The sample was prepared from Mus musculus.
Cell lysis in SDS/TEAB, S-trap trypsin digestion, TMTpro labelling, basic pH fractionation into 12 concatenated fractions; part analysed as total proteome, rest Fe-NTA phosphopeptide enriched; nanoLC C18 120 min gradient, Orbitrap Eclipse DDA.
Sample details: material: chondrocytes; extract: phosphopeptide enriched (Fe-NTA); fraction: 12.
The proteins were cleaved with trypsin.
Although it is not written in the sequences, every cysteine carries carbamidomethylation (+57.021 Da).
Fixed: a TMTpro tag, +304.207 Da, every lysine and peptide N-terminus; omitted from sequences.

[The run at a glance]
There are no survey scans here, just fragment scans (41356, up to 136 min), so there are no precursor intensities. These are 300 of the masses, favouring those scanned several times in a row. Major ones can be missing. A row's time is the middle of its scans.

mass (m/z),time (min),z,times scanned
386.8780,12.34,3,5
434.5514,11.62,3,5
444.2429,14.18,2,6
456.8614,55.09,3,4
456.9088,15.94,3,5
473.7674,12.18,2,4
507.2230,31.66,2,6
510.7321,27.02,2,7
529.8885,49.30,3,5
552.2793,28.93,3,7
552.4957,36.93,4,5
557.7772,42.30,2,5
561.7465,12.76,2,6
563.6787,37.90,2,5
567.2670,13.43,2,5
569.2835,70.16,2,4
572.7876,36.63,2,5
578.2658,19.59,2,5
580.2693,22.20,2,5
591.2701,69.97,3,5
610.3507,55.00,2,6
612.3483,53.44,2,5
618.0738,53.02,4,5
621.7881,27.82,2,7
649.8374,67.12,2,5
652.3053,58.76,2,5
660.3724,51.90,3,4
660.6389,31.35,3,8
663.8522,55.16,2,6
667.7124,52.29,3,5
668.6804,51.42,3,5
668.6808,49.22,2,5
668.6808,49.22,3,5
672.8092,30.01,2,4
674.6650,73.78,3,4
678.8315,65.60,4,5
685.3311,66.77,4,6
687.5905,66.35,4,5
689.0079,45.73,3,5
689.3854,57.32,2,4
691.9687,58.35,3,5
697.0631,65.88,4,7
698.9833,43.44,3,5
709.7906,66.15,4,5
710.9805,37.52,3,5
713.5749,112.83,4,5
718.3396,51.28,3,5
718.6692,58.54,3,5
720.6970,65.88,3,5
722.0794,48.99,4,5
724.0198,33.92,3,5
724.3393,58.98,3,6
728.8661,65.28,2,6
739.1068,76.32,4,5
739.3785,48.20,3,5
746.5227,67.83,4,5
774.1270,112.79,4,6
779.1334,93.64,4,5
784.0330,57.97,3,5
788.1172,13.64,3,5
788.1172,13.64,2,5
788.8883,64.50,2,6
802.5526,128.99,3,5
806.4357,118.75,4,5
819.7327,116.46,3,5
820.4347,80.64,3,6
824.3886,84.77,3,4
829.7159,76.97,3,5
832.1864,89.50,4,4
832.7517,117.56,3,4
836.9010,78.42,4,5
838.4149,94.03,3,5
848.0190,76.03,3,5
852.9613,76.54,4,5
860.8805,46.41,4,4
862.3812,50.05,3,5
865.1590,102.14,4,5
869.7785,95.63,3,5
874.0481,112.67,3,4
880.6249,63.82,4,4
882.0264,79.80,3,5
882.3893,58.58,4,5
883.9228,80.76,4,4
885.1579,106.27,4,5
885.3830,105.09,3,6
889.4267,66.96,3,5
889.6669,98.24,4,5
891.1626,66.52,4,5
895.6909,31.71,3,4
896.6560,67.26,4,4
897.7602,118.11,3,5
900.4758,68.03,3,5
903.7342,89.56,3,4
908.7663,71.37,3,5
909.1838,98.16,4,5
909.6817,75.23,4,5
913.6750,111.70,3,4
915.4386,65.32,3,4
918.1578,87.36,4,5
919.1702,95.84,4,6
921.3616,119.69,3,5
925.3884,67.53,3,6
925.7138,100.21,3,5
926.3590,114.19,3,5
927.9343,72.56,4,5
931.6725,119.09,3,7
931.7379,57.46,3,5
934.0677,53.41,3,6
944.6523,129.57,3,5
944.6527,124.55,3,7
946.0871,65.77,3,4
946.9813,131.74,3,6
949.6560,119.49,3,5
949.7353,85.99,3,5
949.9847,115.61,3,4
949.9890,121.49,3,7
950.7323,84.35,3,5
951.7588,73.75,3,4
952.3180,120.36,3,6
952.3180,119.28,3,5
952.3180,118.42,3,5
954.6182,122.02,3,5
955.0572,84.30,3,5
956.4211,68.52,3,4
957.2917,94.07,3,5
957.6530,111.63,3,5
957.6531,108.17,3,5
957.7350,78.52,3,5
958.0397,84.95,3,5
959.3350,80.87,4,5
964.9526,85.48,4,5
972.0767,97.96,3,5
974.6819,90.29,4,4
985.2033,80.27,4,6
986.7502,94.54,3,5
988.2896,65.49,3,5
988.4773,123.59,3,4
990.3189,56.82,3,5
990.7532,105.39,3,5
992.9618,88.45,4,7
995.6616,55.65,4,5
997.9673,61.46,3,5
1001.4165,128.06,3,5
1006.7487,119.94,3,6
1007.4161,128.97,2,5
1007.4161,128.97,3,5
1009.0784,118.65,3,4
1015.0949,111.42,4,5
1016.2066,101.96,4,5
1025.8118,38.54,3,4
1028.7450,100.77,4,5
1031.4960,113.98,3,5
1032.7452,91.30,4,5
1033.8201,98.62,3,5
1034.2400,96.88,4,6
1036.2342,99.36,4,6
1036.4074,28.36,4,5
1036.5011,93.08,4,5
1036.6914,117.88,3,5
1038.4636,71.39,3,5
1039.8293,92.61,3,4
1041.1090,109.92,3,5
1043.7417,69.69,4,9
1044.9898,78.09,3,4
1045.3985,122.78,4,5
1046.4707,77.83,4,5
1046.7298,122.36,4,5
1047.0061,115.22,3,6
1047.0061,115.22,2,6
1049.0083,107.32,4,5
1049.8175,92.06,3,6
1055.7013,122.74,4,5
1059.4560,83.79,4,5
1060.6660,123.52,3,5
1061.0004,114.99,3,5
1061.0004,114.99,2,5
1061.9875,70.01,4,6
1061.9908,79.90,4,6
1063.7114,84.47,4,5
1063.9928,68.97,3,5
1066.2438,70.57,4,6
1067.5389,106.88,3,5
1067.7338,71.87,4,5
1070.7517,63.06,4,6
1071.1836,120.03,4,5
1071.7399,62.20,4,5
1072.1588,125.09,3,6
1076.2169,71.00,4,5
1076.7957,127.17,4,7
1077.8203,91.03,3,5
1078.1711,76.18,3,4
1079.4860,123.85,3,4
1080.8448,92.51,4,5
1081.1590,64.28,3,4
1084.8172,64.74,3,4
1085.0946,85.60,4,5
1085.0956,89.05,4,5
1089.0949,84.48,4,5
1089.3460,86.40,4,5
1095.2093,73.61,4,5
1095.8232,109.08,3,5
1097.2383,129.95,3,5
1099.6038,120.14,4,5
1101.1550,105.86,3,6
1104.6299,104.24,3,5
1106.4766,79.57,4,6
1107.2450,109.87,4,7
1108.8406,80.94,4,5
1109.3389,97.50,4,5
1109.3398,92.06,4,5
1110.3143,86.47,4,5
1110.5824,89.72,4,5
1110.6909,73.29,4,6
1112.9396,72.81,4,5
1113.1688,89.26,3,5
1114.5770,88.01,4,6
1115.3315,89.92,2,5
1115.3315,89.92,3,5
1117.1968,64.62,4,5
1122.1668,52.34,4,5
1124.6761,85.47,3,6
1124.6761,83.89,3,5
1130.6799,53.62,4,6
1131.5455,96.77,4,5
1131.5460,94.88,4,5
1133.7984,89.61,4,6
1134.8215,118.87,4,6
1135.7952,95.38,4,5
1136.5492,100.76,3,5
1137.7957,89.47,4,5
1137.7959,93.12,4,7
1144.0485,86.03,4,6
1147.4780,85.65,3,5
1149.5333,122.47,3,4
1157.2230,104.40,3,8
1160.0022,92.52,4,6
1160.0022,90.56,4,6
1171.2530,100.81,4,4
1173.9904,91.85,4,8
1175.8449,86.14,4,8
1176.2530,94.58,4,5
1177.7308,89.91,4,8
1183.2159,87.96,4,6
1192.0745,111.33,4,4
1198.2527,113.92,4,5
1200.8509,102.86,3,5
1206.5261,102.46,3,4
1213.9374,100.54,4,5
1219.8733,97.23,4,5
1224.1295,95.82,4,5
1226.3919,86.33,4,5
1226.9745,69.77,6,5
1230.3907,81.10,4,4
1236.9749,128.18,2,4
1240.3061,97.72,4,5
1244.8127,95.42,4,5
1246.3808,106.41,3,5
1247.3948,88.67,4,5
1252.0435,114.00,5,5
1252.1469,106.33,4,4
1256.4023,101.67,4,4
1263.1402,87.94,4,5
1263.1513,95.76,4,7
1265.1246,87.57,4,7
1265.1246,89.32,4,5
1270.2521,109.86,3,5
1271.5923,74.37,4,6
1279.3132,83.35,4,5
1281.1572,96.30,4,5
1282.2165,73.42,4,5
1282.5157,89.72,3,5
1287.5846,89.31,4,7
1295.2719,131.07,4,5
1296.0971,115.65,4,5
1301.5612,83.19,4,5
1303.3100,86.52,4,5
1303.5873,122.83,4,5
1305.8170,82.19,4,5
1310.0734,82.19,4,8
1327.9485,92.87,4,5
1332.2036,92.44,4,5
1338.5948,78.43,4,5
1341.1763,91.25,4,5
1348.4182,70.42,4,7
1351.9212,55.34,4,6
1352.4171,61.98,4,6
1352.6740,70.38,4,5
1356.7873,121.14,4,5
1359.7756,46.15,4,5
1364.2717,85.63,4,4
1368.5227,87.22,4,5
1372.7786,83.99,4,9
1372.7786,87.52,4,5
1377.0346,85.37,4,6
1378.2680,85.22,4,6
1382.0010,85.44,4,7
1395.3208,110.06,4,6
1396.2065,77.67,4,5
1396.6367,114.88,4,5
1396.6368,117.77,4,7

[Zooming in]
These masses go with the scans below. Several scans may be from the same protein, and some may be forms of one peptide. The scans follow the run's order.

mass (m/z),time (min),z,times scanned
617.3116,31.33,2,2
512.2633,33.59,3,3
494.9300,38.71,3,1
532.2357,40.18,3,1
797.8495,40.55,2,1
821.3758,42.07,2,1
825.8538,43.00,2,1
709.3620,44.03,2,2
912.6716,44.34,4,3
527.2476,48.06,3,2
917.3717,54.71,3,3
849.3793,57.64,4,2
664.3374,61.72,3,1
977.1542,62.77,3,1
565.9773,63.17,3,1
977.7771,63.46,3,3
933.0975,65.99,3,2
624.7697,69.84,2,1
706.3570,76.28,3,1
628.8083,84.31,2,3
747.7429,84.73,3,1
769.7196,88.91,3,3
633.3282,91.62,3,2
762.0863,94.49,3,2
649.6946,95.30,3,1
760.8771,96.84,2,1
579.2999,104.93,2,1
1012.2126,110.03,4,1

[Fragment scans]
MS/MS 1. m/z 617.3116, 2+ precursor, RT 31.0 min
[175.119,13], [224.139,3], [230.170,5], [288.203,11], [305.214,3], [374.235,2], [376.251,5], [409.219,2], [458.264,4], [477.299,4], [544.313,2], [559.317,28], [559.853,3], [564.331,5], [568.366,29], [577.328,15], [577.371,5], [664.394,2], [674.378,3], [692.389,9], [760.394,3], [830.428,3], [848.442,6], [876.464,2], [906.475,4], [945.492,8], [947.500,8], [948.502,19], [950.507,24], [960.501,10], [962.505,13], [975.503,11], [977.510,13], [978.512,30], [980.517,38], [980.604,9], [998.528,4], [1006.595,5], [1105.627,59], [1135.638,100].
Peptide: ATSQSS[Phospho]IR, possible, 55% or ATSQS[Phospho]SIR, unlikely, 30%
The site of the modification is ambiguous.
Protein: Thioredoxin-related transmembrane protein 1 (Tmx1, Q8VBT0)
Ion assignments, assuming the first:
175.119: y1
288.203: y2
305.214: cleaved tag
376.251: b1
477.299: b2
564.331: b3
664.394: a4
674.378: b4-H2O
692.389: b4
760.394: y7-H3PO4
848.442: b6-H3PO4

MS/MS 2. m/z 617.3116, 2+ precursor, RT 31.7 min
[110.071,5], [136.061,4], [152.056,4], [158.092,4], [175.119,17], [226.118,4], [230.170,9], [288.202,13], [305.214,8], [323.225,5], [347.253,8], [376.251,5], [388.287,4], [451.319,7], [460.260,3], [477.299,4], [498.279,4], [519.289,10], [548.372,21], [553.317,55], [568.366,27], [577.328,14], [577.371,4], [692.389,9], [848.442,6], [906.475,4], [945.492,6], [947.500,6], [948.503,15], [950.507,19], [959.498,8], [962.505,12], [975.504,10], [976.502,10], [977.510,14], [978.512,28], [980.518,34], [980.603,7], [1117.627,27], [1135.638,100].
Peptide: ATSQSS[Phospho]IR, likely, 70% or ATSQS[Phospho]SIR, unlikely, 15% or none of these, unlikely, 15%
The site of the modification is ambiguous.
Protein: Thioredoxin-related transmembrane protein 1 (Tmx1, Q8VBT0)
Ion assignments, assuming the first:
158.092: y1-NH3
175.119: y1
288.202: y2
305.214: cleaved tag
376.251: b1
477.299: b2
692.389: b4
848.442: b6-H3PO4

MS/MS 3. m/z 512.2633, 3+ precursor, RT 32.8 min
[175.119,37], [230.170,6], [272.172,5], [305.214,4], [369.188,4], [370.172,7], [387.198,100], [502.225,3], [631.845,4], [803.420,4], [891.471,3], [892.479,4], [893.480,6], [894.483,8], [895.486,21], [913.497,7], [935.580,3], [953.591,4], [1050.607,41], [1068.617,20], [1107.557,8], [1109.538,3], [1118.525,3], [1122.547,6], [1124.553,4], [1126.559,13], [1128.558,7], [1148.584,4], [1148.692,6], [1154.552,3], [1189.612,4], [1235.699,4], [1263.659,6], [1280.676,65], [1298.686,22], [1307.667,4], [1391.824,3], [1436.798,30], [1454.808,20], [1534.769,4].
Peptide: S[Phospho]KEDPDR, confident, 99%
Protein: DNA (cytosine-5)-methyltransferase 1 (Dnmt1, P13864)
Ion assignments:
175.119: y1
305.214: cleaved tag
369.188: y3-H2O
370.172: y3-NH3
387.198: y3
502.225: y4
631.845: b6-H3PO4^2
935.580: b3-H3PO4
1050.607: b4-H3PO4
1148.584: b4
1534.769: parent

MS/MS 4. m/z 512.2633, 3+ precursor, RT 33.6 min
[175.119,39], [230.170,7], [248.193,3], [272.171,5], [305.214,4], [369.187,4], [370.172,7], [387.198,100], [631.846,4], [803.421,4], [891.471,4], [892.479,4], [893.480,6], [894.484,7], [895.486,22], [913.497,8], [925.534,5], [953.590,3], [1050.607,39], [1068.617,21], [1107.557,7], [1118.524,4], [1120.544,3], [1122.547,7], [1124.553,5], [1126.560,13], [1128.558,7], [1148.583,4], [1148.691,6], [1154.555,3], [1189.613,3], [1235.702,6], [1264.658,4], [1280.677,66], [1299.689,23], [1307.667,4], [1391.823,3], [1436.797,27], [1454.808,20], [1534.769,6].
The same precursor as scan 3. Shared peaks include that scan's b4, y1 and y3.
Peptide: S[Phospho]KEDPDR, probable, 90%
Protein: DNA (cytosine-5)-methyltransferase 1 (Dnmt1, P13864)
Ion assignments:
175.119: y1
305.214: cleaved tag
369.187: y3-H2O
370.172: y3-NH3
387.198: y3
631.846: b6-H3PO4^2
1050.607: b4-H3PO4
1148.583: b4
1534.769: parent

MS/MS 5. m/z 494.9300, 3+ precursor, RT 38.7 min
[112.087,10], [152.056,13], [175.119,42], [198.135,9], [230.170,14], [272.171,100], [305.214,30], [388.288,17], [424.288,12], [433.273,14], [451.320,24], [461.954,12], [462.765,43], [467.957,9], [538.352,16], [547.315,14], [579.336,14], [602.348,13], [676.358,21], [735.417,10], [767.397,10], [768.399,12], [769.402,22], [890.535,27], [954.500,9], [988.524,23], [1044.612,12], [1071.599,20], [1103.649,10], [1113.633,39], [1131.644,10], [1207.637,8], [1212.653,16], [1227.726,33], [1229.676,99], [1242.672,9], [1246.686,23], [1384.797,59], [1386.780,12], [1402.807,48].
Peptide: QNEIVRS[Phospho]PR, confident, 99%
Protein: Oxysterol-binding protein-related protein 6 (Osbpl6, Q8BXR9)
Ion assignments:
112.087: imm. R-NH3
175.119: y1
272.171: y2
305.214: cleaved tag
433.273: b1
547.315: b2
676.358: b3
1044.612: b6
1113.633: b7-H3PO4

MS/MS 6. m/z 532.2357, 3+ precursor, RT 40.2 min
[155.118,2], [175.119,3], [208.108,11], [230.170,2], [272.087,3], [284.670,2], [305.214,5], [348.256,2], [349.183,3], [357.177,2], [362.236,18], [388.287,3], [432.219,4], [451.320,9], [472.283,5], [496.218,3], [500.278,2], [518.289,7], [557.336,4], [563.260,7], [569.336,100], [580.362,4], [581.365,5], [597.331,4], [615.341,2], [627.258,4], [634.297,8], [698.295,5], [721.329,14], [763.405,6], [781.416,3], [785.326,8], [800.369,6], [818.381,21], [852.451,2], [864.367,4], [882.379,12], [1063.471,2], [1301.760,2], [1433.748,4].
Peptide: GSS[Phospho]PPSAMM[Oxidation]SSR, probable, 85% or GS[Phospho]SPPSAMM[Oxidation]SSR, unlikely, 10%
The site of the modification is ambiguous.
Protein: Nuclear receptor coactivator 3 (Ncoa3, O09000)
Ion assignments, assuming the first:
175.119: y1
305.214: cleaved tag
349.183: y3
362.236: b1
432.219: y4-CH4SO
496.218: y4
518.289: b3-H3PO4
563.260: y5-CH4SO
615.341: b4-H3PO4
627.258: y5
634.297: y6-CH4SO
698.295: y6
721.329: y7-CH4SO
785.326: y7
818.381: y8-CH4SO
864.367: y8-H2O
882.379: y8

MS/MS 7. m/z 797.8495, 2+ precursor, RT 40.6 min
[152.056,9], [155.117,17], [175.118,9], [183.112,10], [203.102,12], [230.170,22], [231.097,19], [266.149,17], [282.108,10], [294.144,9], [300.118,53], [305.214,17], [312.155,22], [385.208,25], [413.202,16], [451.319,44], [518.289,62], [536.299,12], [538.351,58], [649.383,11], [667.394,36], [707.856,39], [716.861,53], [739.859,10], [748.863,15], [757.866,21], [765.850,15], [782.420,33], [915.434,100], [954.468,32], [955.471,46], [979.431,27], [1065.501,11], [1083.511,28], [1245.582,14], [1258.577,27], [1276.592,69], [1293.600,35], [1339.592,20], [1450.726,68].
Peptide: GSS[Phospho]PPSAMM[Oxidation]SSR, unlikely, 25% or GSS[Phospho]PPSAM[Oxidation]MSSR, unlikely, 25% or none of these, possible, 50%
The site of the modification is ambiguous.
Protein: Nuclear receptor coactivator 3 (Ncoa3, O09000), if the peptide is right
Ion assignments, assuming the first:
175.118: y1
305.214: cleaved tag
518.289: b3-H3PO4
748.863: parent-H3PO4^2
765.850: parent-CH4SO^2
915.434: y9-CH4SO
979.431: y9

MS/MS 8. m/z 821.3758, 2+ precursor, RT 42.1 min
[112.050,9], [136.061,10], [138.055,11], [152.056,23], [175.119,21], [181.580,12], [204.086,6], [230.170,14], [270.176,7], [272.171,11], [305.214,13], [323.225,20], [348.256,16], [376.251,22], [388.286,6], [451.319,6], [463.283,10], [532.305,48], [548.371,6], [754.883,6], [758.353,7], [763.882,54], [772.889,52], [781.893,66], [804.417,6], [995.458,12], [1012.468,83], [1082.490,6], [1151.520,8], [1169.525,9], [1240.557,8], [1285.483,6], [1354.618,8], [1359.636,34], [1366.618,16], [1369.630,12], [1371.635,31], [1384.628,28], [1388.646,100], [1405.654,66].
Peptide: ASS[Phospho]PSASSSSSFR, probable, 90%
Protein: Zinc finger CCCH domain-containing protein 3 (Zc3h3, Q8CHP0)
Ion assignments:
175.119: y1
305.214: cleaved tag
348.256: a1
376.251: b1
463.283: b2
532.305: b3-H3PO4
995.458: y10-NH3
1012.468: y10
1369.630: b12-H3PO4

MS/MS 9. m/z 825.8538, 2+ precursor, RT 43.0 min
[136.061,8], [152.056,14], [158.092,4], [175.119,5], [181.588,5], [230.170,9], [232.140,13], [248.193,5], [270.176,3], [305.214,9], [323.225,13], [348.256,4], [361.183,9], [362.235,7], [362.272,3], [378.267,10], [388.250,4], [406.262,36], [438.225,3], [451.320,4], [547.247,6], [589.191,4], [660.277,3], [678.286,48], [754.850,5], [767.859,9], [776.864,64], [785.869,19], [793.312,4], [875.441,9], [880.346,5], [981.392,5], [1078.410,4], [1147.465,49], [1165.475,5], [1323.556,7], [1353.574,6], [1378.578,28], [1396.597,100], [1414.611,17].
Peptide: TPS[Phospho]TSDMGEEGR, probable, 95%
Protein: Nck-associated protein 5-like (Nckap5l, Q6GQX2)
Ion assignments:
158.092: y1-NH3
175.119: y1
232.140: y2
305.214: cleaved tag
361.183: y3
378.267: a1
406.262: b1
547.247: y5
660.277: y6-H2O
678.286: y6
776.864: parent-H3PO4^2
793.312: y7
875.441: b6-H3PO4
880.346: y8
981.392: y9
1147.465: y11-H3PO4

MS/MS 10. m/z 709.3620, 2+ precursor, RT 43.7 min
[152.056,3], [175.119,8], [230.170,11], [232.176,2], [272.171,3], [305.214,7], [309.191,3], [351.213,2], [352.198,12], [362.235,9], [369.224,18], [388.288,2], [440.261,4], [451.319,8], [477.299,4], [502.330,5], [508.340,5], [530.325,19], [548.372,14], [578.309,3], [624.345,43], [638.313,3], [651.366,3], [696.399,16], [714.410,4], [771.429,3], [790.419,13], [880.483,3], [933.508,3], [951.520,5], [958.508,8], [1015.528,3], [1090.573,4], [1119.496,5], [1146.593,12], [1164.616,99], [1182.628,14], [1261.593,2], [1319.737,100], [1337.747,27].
Peptide: GPAPS[Phospho]PSAPPR, probable, 95%
Protein: Dapper homolog 3 (Dact3, Q0PHV7)
Ion assignments:
175.119: y1
272.171: y2
305.214: cleaved tag
351.213: y3-H2O
352.198: y3-NH3
362.235: b1
369.224: y3
440.261: y4
502.330: a3
530.325: b3
624.345: y6
696.399: b5-H3PO4
790.419: y8-H3PO4
880.483: b7-H3PO4
951.520: b8-H3PO4
958.508: y10-H3PO4

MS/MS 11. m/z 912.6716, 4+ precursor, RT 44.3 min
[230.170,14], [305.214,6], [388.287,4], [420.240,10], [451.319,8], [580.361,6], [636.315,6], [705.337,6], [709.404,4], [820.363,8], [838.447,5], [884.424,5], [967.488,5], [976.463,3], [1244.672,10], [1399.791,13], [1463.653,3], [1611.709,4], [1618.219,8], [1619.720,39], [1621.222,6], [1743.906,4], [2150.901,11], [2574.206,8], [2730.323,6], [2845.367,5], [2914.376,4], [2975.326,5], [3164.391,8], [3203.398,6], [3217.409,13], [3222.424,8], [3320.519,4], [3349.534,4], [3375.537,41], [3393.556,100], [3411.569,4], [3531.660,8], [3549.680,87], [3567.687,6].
Peptide: DTDS[Phospho]DREAGTETGGENNDKEEEEK, probable, 85% or DTDSDREAGT[Phospho]ETGGENNDKEEEEK, unlikely, 5% or DTDSDREAGTET[Phospho]GGENNDKEEEEK, unlikely, 5%
The site of the modification is ambiguous.
Protein: Histone-lysine N-methyltransferase EZH2 (Ezh2, Q61188)
Ion assignments, assuming the first:
305.214: cleaved tag
420.240: b1
451.319: y1
580.361: y2
636.315: b3
705.337: b4-H3PO4
709.404: y3
820.363: b5-H3PO4
838.447: y4
967.488: y5
976.463: b6-H3PO4
1399.791: y6
1463.653: b11-H3PO4
2150.901: b18-H3PO4
2574.206: y18
2730.323: y19
2845.367: y20
2914.376: y21-H3PO4

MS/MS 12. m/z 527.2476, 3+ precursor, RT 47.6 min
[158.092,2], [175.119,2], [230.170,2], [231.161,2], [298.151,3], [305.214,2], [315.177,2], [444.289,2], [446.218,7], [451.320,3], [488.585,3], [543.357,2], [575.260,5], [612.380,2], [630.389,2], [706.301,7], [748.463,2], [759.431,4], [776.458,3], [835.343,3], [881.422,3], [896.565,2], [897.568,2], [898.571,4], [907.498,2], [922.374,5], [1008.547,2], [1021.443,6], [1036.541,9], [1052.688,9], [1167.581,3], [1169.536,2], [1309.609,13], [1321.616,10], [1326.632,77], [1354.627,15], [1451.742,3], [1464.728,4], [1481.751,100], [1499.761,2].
Peptide: RVSEMEMAS[Phospho]R, confident, 99%
Protein: Fibulin-2 (Fbln2, P37889)
Ion assignments:
158.092: y1-NH3
175.119: y1
231.161: b1^2
305.214: cleaved tag
315.177: y3-H3PO4
446.218: y4-H3PO4
543.357: b2-NH3
575.260: y5-H3PO4
630.389: b3-NH3
706.301: y6-H3PO4
748.463: a4
759.431: b4-NH3
776.458: b4
835.343: y7-H3PO4
907.498: b5
922.374: y8-H3PO4
1008.547: a6
1021.443: y9-H3PO4
1036.541: b6
1167.581: b7

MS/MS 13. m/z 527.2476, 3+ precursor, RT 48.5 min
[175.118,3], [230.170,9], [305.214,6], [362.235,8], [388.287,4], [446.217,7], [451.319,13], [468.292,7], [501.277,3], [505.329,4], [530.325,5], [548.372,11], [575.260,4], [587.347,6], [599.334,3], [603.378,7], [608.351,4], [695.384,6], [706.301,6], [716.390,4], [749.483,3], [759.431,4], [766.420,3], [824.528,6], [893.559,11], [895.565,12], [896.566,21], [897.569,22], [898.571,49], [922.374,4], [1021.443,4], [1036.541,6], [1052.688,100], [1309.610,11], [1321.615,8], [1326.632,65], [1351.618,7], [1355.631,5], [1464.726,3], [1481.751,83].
Peptide: RVSEMEMAS[Phospho]R, probable, 90%
Protein: Fibulin-2 (Fbln2, P37889)
Ion assignments:
175.118: y1
305.214: cleaved tag
446.217: y4-H3PO4
575.260: y5-H3PO4
706.301: y6-H3PO4
759.431: b4-NH3
922.374: y8-H3PO4
1021.443: y9-H3PO4
1036.541: b6

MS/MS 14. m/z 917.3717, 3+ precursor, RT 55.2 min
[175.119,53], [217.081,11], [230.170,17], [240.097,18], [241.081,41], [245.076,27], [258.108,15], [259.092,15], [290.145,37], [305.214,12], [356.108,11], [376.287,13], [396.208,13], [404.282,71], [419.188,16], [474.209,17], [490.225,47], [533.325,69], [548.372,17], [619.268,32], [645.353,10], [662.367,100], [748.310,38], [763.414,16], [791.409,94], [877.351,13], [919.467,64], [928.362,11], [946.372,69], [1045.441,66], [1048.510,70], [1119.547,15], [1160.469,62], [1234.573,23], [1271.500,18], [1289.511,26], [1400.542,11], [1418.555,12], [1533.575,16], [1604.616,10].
Peptide: VEEEQEADEEDVS[Phospho]EEEAEDR, confident, 99%
Protein: Thioredoxin-related transmembrane protein 1 (Tmx1, Q8VBT0)
Ion assignments:
175.119: y1
217.081: internal DE-CO
240.097: internal EQ-H2O
241.081: internal EE-H2O
245.076: internal DE
258.108: internal EQ
259.092: internal EE
290.145: y2
305.214: cleaved tag
376.287: a1
404.282: b1
419.188: y3
490.225: y4
533.325: b2
619.268: y5
662.367: b3
748.310: y6
763.414: a4
791.409: b4
877.351: y7
919.467: b5
946.372: y8-H3PO4
1045.441: y9-H3PO4
1048.510: b6
1119.547: b7
1160.469: y10-H3PO4
1234.573: b8
1289.511: y11-H3PO4
1418.555: y12-H3PO4
1533.575: y13-H3PO4
1604.616: y14-H3PO4

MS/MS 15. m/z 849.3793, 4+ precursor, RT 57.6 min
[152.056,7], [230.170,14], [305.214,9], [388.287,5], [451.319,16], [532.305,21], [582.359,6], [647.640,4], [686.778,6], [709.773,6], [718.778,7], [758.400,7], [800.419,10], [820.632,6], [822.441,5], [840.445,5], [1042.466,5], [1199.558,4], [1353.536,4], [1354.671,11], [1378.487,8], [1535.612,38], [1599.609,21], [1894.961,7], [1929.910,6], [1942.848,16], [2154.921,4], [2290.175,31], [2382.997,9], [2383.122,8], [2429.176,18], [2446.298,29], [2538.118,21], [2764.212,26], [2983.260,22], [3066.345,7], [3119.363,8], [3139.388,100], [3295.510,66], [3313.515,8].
Peptide: SAS[Phospho]PEPMRPDGREEDEEEEEEMK, likely, 70% or S[Phospho]ASPEPMRPDGREEDEEEEEEMK, unlikely, 20%
The site of the modification is ambiguous.
Protein: Isoform Alpha of Nectin-2 (Nectin2, P32507-2) (or a close relative)
Ion assignments, assuming the first:
305.214: cleaved tag
451.319: y1
532.305: b3-H3PO4
582.359: y2
758.400: b5-H3PO4
822.441: y4-H2O
840.445: y4
1354.671: b10-H3PO4
1942.848: y13
2154.921: y15

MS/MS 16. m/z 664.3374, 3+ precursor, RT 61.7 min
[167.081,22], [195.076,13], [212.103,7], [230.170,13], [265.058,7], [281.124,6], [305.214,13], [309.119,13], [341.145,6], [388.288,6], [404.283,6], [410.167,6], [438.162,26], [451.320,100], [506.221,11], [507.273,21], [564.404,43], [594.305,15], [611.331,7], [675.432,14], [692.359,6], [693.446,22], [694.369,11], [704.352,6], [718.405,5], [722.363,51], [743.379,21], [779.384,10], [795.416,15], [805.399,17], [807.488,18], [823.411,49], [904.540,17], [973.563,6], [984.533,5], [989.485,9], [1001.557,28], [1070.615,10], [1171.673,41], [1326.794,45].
Peptide: SDSQTPS[Phospho]PNEIK, confident, 99%
Protein: Homeobox protein Hox-C10 (Hoxc10, P31257)
Ion assignments:
212.103: internal PN
265.058: internal PS[Phospho]
305.214: cleaved tag
341.145: internal PNE
451.320: y1
507.273: b2
564.404: y2
594.305: b3
675.432: y3-H2O
693.446: y3
694.369: a4
704.352: b4-H2O
722.363: b4
795.416: a5
805.399: b5-H2O
807.488: y4
823.411: b5
904.540: y5
973.563: y6-H3PO4
989.485: b7-H3PO4
1070.615: y7-H3PO4
1171.673: y8-H3PO4

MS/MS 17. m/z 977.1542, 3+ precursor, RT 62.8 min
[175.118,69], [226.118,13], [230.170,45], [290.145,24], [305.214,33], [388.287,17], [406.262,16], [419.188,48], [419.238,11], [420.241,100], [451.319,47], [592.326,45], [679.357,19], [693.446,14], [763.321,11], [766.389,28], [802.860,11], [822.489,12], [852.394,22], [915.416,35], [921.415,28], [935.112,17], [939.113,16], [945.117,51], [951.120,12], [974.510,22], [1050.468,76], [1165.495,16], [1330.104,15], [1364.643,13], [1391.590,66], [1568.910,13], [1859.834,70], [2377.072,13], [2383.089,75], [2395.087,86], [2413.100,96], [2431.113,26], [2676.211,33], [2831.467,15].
Peptide: TADSSPDT[Phospho]SDNEAKEEIK, possible, 50% or TADSSPDTS[Phospho]DNEAKEEIK, unlikely, 25% or TADSS[Phospho]PDTSDNEAKEEIK, unlikely, 15%
The site of the modification is ambiguous.
Protein: Homeobox protein Hox-C10 (Hoxc10, P31257)
Ion assignments, assuming the first:
305.214: cleaved tag
406.262: b1
451.319: y1
592.326: b3
679.357: b4
693.446: y3
766.389: b5
822.489: y4
1568.910: y8

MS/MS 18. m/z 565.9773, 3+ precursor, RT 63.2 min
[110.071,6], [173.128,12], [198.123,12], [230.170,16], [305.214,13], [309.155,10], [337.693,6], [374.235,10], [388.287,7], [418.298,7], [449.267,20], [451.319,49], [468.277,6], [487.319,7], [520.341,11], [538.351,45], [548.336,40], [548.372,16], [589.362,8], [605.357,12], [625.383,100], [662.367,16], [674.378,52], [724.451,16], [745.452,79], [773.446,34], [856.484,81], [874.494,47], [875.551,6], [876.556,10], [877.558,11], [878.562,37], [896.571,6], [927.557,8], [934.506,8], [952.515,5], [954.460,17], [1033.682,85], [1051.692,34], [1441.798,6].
Peptide: GSVGS[Phospho]VTVSSK, confident, 99%
Protein: Protein EFR3 homolog A (Efr3a, Q8BG67)
Ion assignments:
305.214: cleaved tag
449.267: b2
451.319: y1
520.341: a3
538.351: y2
548.336: b3
605.357: b4
625.383: y3
674.378: b5-H3PO4
724.451: y4
773.446: b6-H3PO4
874.494: b7-H3PO4
954.460: b7-H2O

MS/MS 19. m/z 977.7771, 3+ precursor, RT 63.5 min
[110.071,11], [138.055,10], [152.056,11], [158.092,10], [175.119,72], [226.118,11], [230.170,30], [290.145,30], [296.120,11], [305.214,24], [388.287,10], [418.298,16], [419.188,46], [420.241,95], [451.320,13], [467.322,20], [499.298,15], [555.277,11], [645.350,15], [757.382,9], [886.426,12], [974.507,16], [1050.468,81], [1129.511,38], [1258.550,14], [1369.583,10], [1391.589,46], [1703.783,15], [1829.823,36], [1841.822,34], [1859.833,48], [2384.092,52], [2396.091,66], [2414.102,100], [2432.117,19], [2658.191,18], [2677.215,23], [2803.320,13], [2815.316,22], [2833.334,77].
Peptide: DPQTLDSS[Phospho]VGRPEDSSLTQDEDR, possible, 55% or DPQTLDS[Phospho]SVGRPEDSSLTQDEDR, unlikely, 35%
The site of the modification is ambiguous.
Protein: Macrophage colony-stimulating factor 1 (Csf1, P07141)
Ion assignments, assuming the first:
158.092: y1-NH3
175.119: y1
226.118: internal PQ
290.145: y2
305.214: cleaved tag
419.188: y3
420.241: b1
555.277: internal PQTLD
645.350: b3
974.507: b6
1050.468: y9
1391.589: y12
1703.783: y15
1859.833: y17-H3PO4
2414.102: y22-H3PO4

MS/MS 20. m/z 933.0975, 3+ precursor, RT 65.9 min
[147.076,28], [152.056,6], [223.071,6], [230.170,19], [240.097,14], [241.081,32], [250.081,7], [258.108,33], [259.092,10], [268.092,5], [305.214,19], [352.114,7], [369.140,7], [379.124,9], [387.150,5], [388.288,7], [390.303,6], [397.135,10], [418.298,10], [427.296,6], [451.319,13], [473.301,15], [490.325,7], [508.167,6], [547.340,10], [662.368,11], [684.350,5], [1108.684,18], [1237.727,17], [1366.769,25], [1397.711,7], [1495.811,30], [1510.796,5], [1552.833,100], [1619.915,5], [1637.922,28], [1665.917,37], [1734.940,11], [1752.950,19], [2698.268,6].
Peptide: LEKEEEEGISQES[Phospho]SEEEQ, possible, 55% or LEKEEEEGISQESS[Phospho]EEEQ, possible, 40%
The site of the modification is ambiguous.
Protein: High mobility group protein HMG-I/HMG-Y (Hmga1, P17095)
Ion assignments, assuming the first:
147.076: y1
258.108: y2-H2O
259.092: y2-NH3
305.214: cleaved tag
387.150: y3-H2O
390.303: a1
418.298: b1
490.325: b3^2
547.340: b2
1108.684: b4
1237.727: b5
1366.769: b6
1495.811: b7
1552.833: b8
1637.922: a9
1665.917: b9
1734.940: b10-H2O
1752.950: b10

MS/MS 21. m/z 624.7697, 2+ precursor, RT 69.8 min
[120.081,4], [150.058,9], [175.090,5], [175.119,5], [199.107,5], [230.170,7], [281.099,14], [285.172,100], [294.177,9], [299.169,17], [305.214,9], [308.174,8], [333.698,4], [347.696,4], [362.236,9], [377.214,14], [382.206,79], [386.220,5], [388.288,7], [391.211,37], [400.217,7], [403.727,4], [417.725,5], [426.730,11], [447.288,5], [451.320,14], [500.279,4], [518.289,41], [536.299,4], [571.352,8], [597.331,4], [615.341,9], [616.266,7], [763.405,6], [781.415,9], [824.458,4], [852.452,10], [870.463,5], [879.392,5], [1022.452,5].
Against scan 6, this peptide measures about 346.16 Da lighter. The peaks in common include that scan's b1. Moved by the same mass: that scan's y4 to 150.058 (y1 here), y5 to 281.099 (y2 here).
Peptide: GSS[Phospho]PPSAMM, likely, 80% or GS[Phospho]SPPSAMM, unlikely, 15%
The site of the modification is ambiguous.
Protein: Nuclear receptor coactivator 3 (Ncoa3, O09000)
Ion assignments, assuming the first:
150.058: y1
281.099: y2
305.214: cleaved tag
362.236: b1
518.289: b3-H3PO4
615.341: b4-H3PO4
616.266: b3
870.463: b7-H3PO4
879.392: b6-H2O

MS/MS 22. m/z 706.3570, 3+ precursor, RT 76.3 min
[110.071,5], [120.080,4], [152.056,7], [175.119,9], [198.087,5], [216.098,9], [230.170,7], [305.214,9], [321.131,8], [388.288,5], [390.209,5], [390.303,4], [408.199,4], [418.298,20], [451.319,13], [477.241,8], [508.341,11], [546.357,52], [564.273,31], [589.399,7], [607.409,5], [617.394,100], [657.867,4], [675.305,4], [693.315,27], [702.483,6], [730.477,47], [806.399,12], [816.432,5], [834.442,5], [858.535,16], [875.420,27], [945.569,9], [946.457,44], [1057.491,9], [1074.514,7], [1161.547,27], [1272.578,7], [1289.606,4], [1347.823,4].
Peptide: LQALQSQAS[Phospho]LESSSQR, confident, 99%
Protein: Glutamine and serine-rich protein 1 (Qser1, A0A338P6K9)
Ion assignments:
175.119: y1
198.087: internal QS-H2O
216.098: internal QS
305.214: cleaved tag
390.209: y3
390.303: a1
418.298: b1
477.241: y4
546.357: b2
564.273: y5
589.399: a3
617.394: b3
675.305: y6-H2O
693.315: y6
702.483: a4
730.477: b4
806.399: y7
858.535: b5
875.420: y8-H3PO4
945.569: b6
946.457: y9-H3PO4
1074.514: y10-H3PO4
1161.547: y11-H3PO4
1289.606: y12-H3PO4

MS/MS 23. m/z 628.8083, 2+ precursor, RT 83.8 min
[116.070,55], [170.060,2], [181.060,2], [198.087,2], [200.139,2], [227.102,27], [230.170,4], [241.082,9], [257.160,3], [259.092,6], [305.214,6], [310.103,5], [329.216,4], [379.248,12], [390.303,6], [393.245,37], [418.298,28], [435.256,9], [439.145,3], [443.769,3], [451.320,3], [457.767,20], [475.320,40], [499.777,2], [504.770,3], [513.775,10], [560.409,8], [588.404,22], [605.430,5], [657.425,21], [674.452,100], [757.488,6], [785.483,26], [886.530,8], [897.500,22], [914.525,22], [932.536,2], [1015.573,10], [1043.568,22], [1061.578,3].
Peptide: LGLS[Phospho]QEEP, confident, 99%
Protein: Maspardin (Spg21, Q9CQC8)
Ion assignments:
116.070: y1
227.102: y2-H2O
241.082: internal EE-H2O
259.092: internal EE
305.214: cleaved tag
390.303: a1
418.298: b1
475.320: b2
560.409: a3
588.404: b3
657.425: b4-H3PO4
785.483: b5-H3PO4
914.525: b6-H3PO4
1043.568: b7-H3PO4

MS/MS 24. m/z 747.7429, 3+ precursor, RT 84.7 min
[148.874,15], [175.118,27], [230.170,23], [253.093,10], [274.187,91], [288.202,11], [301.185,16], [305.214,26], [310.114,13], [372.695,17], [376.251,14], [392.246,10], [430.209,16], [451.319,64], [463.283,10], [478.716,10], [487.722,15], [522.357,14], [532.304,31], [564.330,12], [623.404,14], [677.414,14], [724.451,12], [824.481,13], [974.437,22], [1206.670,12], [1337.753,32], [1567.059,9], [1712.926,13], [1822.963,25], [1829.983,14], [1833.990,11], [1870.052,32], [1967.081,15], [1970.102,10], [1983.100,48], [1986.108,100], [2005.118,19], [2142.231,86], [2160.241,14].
Peptide: ASTIFLSKS[Phospho]QTDVR, possible, 40% or ASTIFLS[Phospho]KSQTDVR, unlikely, 30% or ASTIFLSKSQT[Phospho]DVR, unlikely, 25%
The site of the modification is ambiguous.
Protein: Cyclin-Y (Ccny, Q8BGU5) (or a close relative)
Ion assignments, assuming the first:
175.118: y1
274.187: y2
305.214: cleaved tag
376.251: b1
463.283: b2
564.330: b3
677.414: b4
824.481: b5
1206.670: y8-H3PO4
1870.052: b12-H3PO4

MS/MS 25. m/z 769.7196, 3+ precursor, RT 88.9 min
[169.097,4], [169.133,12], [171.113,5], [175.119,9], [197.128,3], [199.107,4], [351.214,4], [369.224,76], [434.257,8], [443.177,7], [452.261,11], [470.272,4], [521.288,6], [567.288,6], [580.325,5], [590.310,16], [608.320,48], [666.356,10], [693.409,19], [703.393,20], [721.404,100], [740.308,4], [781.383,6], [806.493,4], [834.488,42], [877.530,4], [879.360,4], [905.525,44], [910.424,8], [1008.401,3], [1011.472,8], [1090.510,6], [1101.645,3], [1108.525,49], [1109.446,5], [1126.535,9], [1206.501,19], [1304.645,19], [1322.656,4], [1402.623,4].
Peptide: ESSIIAPVPTEDVDT[Phospho]PPR, confident, 99%
Protein: Histone-lysine N-methyltransferase EZH2 (Ezh2, Q61188)
Ion assignments:
169.097: internal AP
169.133: internal PV-CO
171.113: internal PT-CO
175.119: y1
197.128: internal PV
199.107: internal PT
351.214: y3-H2O
369.224: y3
434.257: b1
443.177: internal PTED
452.261: y4-H3PO4
521.288: b2
567.288: y5-H3PO4
580.325: a3
590.310: b3-H2O
608.320: b3
666.356: y6-H3PO4
693.409: a4
703.393: b4-H2O
721.404: b4
781.383: y7-H3PO4
806.493: a5
834.488: b5
877.530: a6
879.360: y7
905.525: b6
910.424: y8-H3PO4
1008.401: y8
1011.472: y9-H3PO4
1101.645: b8
1108.525: y10-H3PO4
1109.446: y9
1206.501: y10
1304.645: y12-H3PO4
1402.623: y12

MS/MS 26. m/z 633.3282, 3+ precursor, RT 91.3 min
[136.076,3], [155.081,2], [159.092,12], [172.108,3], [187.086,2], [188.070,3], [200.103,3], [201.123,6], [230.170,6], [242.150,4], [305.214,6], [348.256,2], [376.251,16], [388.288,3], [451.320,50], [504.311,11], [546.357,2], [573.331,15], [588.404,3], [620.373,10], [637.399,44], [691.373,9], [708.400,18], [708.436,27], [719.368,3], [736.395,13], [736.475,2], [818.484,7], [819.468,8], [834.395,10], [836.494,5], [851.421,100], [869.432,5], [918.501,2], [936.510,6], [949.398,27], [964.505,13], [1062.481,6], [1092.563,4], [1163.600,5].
Peptide: AQS[Phospho]YDIQAWK, confident, 99%
Protein: PH-interacting protein (Phip, Q8VDD9)
Ion assignments:
136.076: imm. Y
159.092: imm. W
172.108: internal QA-CO
200.103: internal QA
242.150: internal IQ
305.214: cleaved tag
348.256: a1
376.251: b1
451.320: y1
504.311: b2
573.331: b3-H3PO4
620.373: y2-NH3
637.399: y2
708.436: y3
736.395: b4-H3PO4
818.484: y4-H2O
819.468: y4-NH3
836.494: y4
851.421: b5-H3PO4
949.398: b5
964.505: b6-H3PO4
1062.481: b6
1092.563: b7-H3PO4
1163.600: b8-H3PO4

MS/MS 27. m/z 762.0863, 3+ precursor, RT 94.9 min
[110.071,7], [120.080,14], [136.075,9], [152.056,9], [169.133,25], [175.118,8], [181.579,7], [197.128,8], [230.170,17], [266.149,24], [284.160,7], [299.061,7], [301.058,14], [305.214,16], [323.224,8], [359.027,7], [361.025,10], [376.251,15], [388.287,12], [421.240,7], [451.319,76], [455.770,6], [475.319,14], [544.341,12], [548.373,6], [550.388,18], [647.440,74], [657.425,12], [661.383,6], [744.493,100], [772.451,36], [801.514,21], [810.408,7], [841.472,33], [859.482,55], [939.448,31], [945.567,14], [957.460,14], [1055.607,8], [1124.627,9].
Peptide: AVS[Phospho]LDSPVSVGSGPPVK, confident, 99%
Protein: Nuclear receptor coactivator 3 (Ncoa3, O09000)
Ion assignments:
169.133: internal PV-CO
197.128: internal PV
266.149: internal SPV-H2O
284.160: internal SPV
305.214: cleaved tag
376.251: b1
451.319: y1
475.319: b2
544.341: b3-H3PO4
550.388: y2
647.440: y3
657.425: b4-H3PO4
744.493: y4
772.451: b5-H3PO4
801.514: y5
859.482: b6-H3PO4
939.448: b6-H2O
945.567: y7
957.460: b6
1055.607: b8-H3PO4

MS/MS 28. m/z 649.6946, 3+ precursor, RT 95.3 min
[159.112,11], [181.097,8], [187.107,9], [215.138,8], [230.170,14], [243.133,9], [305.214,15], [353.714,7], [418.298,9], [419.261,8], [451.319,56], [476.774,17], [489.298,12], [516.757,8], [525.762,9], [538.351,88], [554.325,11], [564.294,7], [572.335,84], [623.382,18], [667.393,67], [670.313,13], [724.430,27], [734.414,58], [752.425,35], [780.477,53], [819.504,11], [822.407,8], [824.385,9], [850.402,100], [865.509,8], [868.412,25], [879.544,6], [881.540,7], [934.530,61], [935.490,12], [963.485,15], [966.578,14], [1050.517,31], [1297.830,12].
Peptide: PST[Phospho]PTISVLESK, probable, 95%
Protein: Histone-lysine N-methyltransferase EZH2 (Ezh2, Q61188)
Ion assignments:
159.112: internal SV-CO
187.107: internal SV
215.138: internal TI
243.133: internal LE
305.214: cleaved tag
451.319: y1
489.298: b2
538.351: y2
572.335: b3-H3PO4
667.393: y3
670.313: b3
780.477: y4
850.402: b5-H2O
868.412: b5
879.544: y5
963.485: b6-H2O
966.578: y6
1050.517: b7-H2O

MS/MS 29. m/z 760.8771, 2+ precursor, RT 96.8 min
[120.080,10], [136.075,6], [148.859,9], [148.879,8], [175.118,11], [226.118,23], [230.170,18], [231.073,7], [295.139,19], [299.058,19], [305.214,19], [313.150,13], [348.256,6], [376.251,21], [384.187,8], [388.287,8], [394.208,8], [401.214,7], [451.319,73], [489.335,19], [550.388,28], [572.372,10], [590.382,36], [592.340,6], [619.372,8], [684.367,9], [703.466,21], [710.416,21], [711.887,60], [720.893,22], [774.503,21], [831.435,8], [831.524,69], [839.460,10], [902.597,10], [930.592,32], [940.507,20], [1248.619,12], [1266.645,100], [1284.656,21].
Peptide: AFS[Phospho]FPVSPER, confident, 99%
Protein: Dapper homolog 3 (Dact3, Q0PHV7)
Ion assignments:
120.080: imm. F
175.118: y1
305.214: cleaved tag
348.256: a1
376.251: b1
384.187: y3-NH3
401.214: y3
592.340: b3-H3PO4
684.367: y6
711.887: parent-H3PO4^2
831.435: y7
Probably mixed in: AITIAGVPQSVTECVK, charge 3, m/z 761.11; its peaks: y1 451.319, b2 489.335, y2 550.388, b3 590.382, b4 703.466, y3 710.416, b5 774.503, b6 831.524, y4 839.460, b7 930.592, y5 940.507

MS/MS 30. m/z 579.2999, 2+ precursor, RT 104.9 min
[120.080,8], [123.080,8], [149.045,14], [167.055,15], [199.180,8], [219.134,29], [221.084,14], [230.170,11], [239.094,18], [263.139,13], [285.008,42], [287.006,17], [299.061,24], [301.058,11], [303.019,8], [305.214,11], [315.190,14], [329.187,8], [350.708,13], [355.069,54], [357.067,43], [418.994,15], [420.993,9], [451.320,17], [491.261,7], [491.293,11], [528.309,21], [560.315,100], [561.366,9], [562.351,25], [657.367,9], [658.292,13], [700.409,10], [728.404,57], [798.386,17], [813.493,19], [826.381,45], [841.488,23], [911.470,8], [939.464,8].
Peptide: WS[Phospho]PAIIS, confident, 99%
Protein: Cyclin-Y (Ccny, Q8BGU5)
Ion assignments:
219.134: y2
305.214: cleaved tag
491.293: b1
560.315: b2-H3PO4
657.367: b3-H3PO4
658.292: b2
728.404: b4-H3PO4
798.386: a4
826.381: b4
841.488: b5-H3PO4
911.470: a5
939.464: b5

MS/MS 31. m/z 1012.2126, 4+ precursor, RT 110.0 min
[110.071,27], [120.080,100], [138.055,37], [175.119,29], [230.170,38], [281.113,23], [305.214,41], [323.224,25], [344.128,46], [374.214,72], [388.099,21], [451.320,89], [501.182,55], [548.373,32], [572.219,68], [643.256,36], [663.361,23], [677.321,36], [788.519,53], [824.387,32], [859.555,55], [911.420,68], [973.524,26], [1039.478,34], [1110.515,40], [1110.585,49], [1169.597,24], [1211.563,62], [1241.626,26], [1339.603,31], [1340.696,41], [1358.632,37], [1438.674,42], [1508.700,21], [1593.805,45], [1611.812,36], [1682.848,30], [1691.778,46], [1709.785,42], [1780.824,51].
Peptide: STST[Phospho]PNVHMVSTTAPMDSSLMQFTAQSFSTDAAGR, unlikely, 30% or STS[Phospho]TPNVHMVSTTAPMDSSLMQFTAQSFSTDAAGR, unlikely, 30% or S[Phospho]TSTPNVHMVSTTAPMDSSLMQFTAQSFSTDAAGR, unlikely, 15% or ST[Phospho]STPNVHMVSTTAPMDSSLMQFTAQSFSTDAAGR, unlikely, 15%
The site of the modification is ambiguous.
Protein: Serine/threonine-protein kinase A-Raf (Araf, P04627)
Ion assignments, assuming the first:
110.071: imm. H
120.080: imm. F
175.119: y1
305.214: cleaved tag
344.128: internal PMD
374.214: y4
663.361: b4-H3PO4
677.321: y7
824.387: y8
911.420: y9
973.524: b7-H3PO4
1039.478: y10
1110.515: y11
1110.585: b8-H3PO4
1211.563: y12
1241.626: b9-H3PO4
1339.603: b9
1340.696: b10-H3PO4
1358.632: y13
1438.674: b10
1709.785: b13-H2O
1780.824: b14-H2O

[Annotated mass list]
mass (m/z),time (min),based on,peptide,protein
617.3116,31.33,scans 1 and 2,ATSQSS[Phospho]IR (site uncertain),Tmx1
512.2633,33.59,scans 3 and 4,S[Phospho]KEDPDR,Dnmt1
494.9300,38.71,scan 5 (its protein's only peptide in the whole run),QNEIVRS[Phospho]PR,Osbpl6 (rests on one peptide)
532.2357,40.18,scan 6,GSS[Phospho]PPSAMM[Oxidation]SSR (site uncertain),Ncoa3
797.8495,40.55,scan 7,GSS[Phospho]PPSAMM[Oxidation]SSR (only a guess),"Ncoa3, if the peptide is right"
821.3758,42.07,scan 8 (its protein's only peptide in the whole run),ASS[Phospho]PSASSSSSFR,Zc3h3 (rests on one peptide)
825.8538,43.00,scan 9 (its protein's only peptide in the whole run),TPS[Phospho]TSDMGEEGR,Nckap5l (rests on one peptide)
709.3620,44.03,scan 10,GPAPS[Phospho]PSAPPR,Dact3
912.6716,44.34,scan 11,DTDS[Phospho]DREAGTETGGENNDKEEEEK (site uncertain),Ezh2
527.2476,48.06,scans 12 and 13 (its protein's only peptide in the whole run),RVSEMEMAS[Phospho]R,Fbln2 (rests on one peptide)
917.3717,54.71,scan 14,VEEEQEADEEDVS[Phospho]EEEAEDR,Tmx1
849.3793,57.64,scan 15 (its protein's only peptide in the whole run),SAS[Phospho]PEPMRPDGREEDEEEEEEMK (site uncertain),Nectin2 (or a close relative) (rests on one peptide)
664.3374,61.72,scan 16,SDSQTPS[Phospho]PNEIK,Hoxc10
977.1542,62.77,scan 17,TADSSPDT[Phospho]SDNEAKEEIK (site uncertain),Hoxc10
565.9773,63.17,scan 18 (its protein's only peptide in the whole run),GSVGS[Phospho]VTVSSK,Efr3a (rests on one peptide)
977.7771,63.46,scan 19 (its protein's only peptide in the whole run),DPQTLDSS[Phospho]VGRPEDSSLTQDEDR (site uncertain),Csf1 (rests on one peptide)
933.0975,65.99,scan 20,LEKEEEEGISQES[Phospho]SEEEQ (site uncertain),Hmga1
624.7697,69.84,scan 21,GSS[Phospho]PPSAMM (site uncertain),Ncoa3
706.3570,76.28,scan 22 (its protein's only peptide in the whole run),LQALQSQAS[Phospho]LESSSQR,Qser1 (rests on one peptide)
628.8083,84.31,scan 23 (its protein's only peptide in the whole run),LGLS[Phospho]QEEP,Spg21 (rests on one peptide)
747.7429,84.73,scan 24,ASTIFLSKS[Phospho]QTDVR (site uncertain),Ccny (or a close relative)
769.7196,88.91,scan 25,ESSIIAPVPTEDVDT[Phospho]PPR,Ezh2
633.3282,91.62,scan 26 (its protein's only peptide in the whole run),AQS[Phospho]YDIQAWK,Phip (rests on one peptide)
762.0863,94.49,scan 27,AVS[Phospho]LDSPVSVGSGPPVK,Ncoa3
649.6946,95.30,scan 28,PST[Phospho]PTISVLESK,Ezh2
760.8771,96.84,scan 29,AFS[Phospho]FPVSPER,Dact3
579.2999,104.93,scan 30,WS[Phospho]PAIIS,Ccny
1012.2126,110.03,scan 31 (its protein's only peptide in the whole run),STST[Phospho]PNVHMVSTTAPMDSSLMQFTAQSFSTDAAGR (site uncertain),Araf (rests on one peptide)

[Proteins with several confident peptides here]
- Scans 1, 2 and 14: 2 peptides of Thioredoxin-related transmembrane protein 1 (Tmx1, Q8VBT0). These scans cover residues 233-252 and 258-265 of its 278 residues.
- Scans 6, 21 and 27: 3 peptides of Nuclear receptor coactivator 3 (Ncoa3, O09000). These scans cover residues 845-861 and 1302-1313 of its 1398 residues. Scan 7 may belong here too.
- Scans 10 and 29: 2 peptides of Dapper homolog 3 (Dact3, Q0PHV7). These scans cover residues 4-13 and 477-487 of its 610 residues.
- Scans 11, 25 and 28: 3 peptides of Histone-lysine N-methyltransferase EZH2 (Ezh2, Q61188). These scans cover residues 365-400 and 473-490 of its 746 residues.
- Scans 16 and 17: 2 peptides of Homeobox protein Hox-C10 (Hoxc10, P31257). These scans cover residues 204-215 and 237-254 of its 342 residues.
- Scans 24 and 30: 2 peptides of Cyclin-Y (Ccny, Q8BGU5). These scans cover residues 65-78 and 335-341 of its 341 residues. 1 of the peptides could also come from a close relative.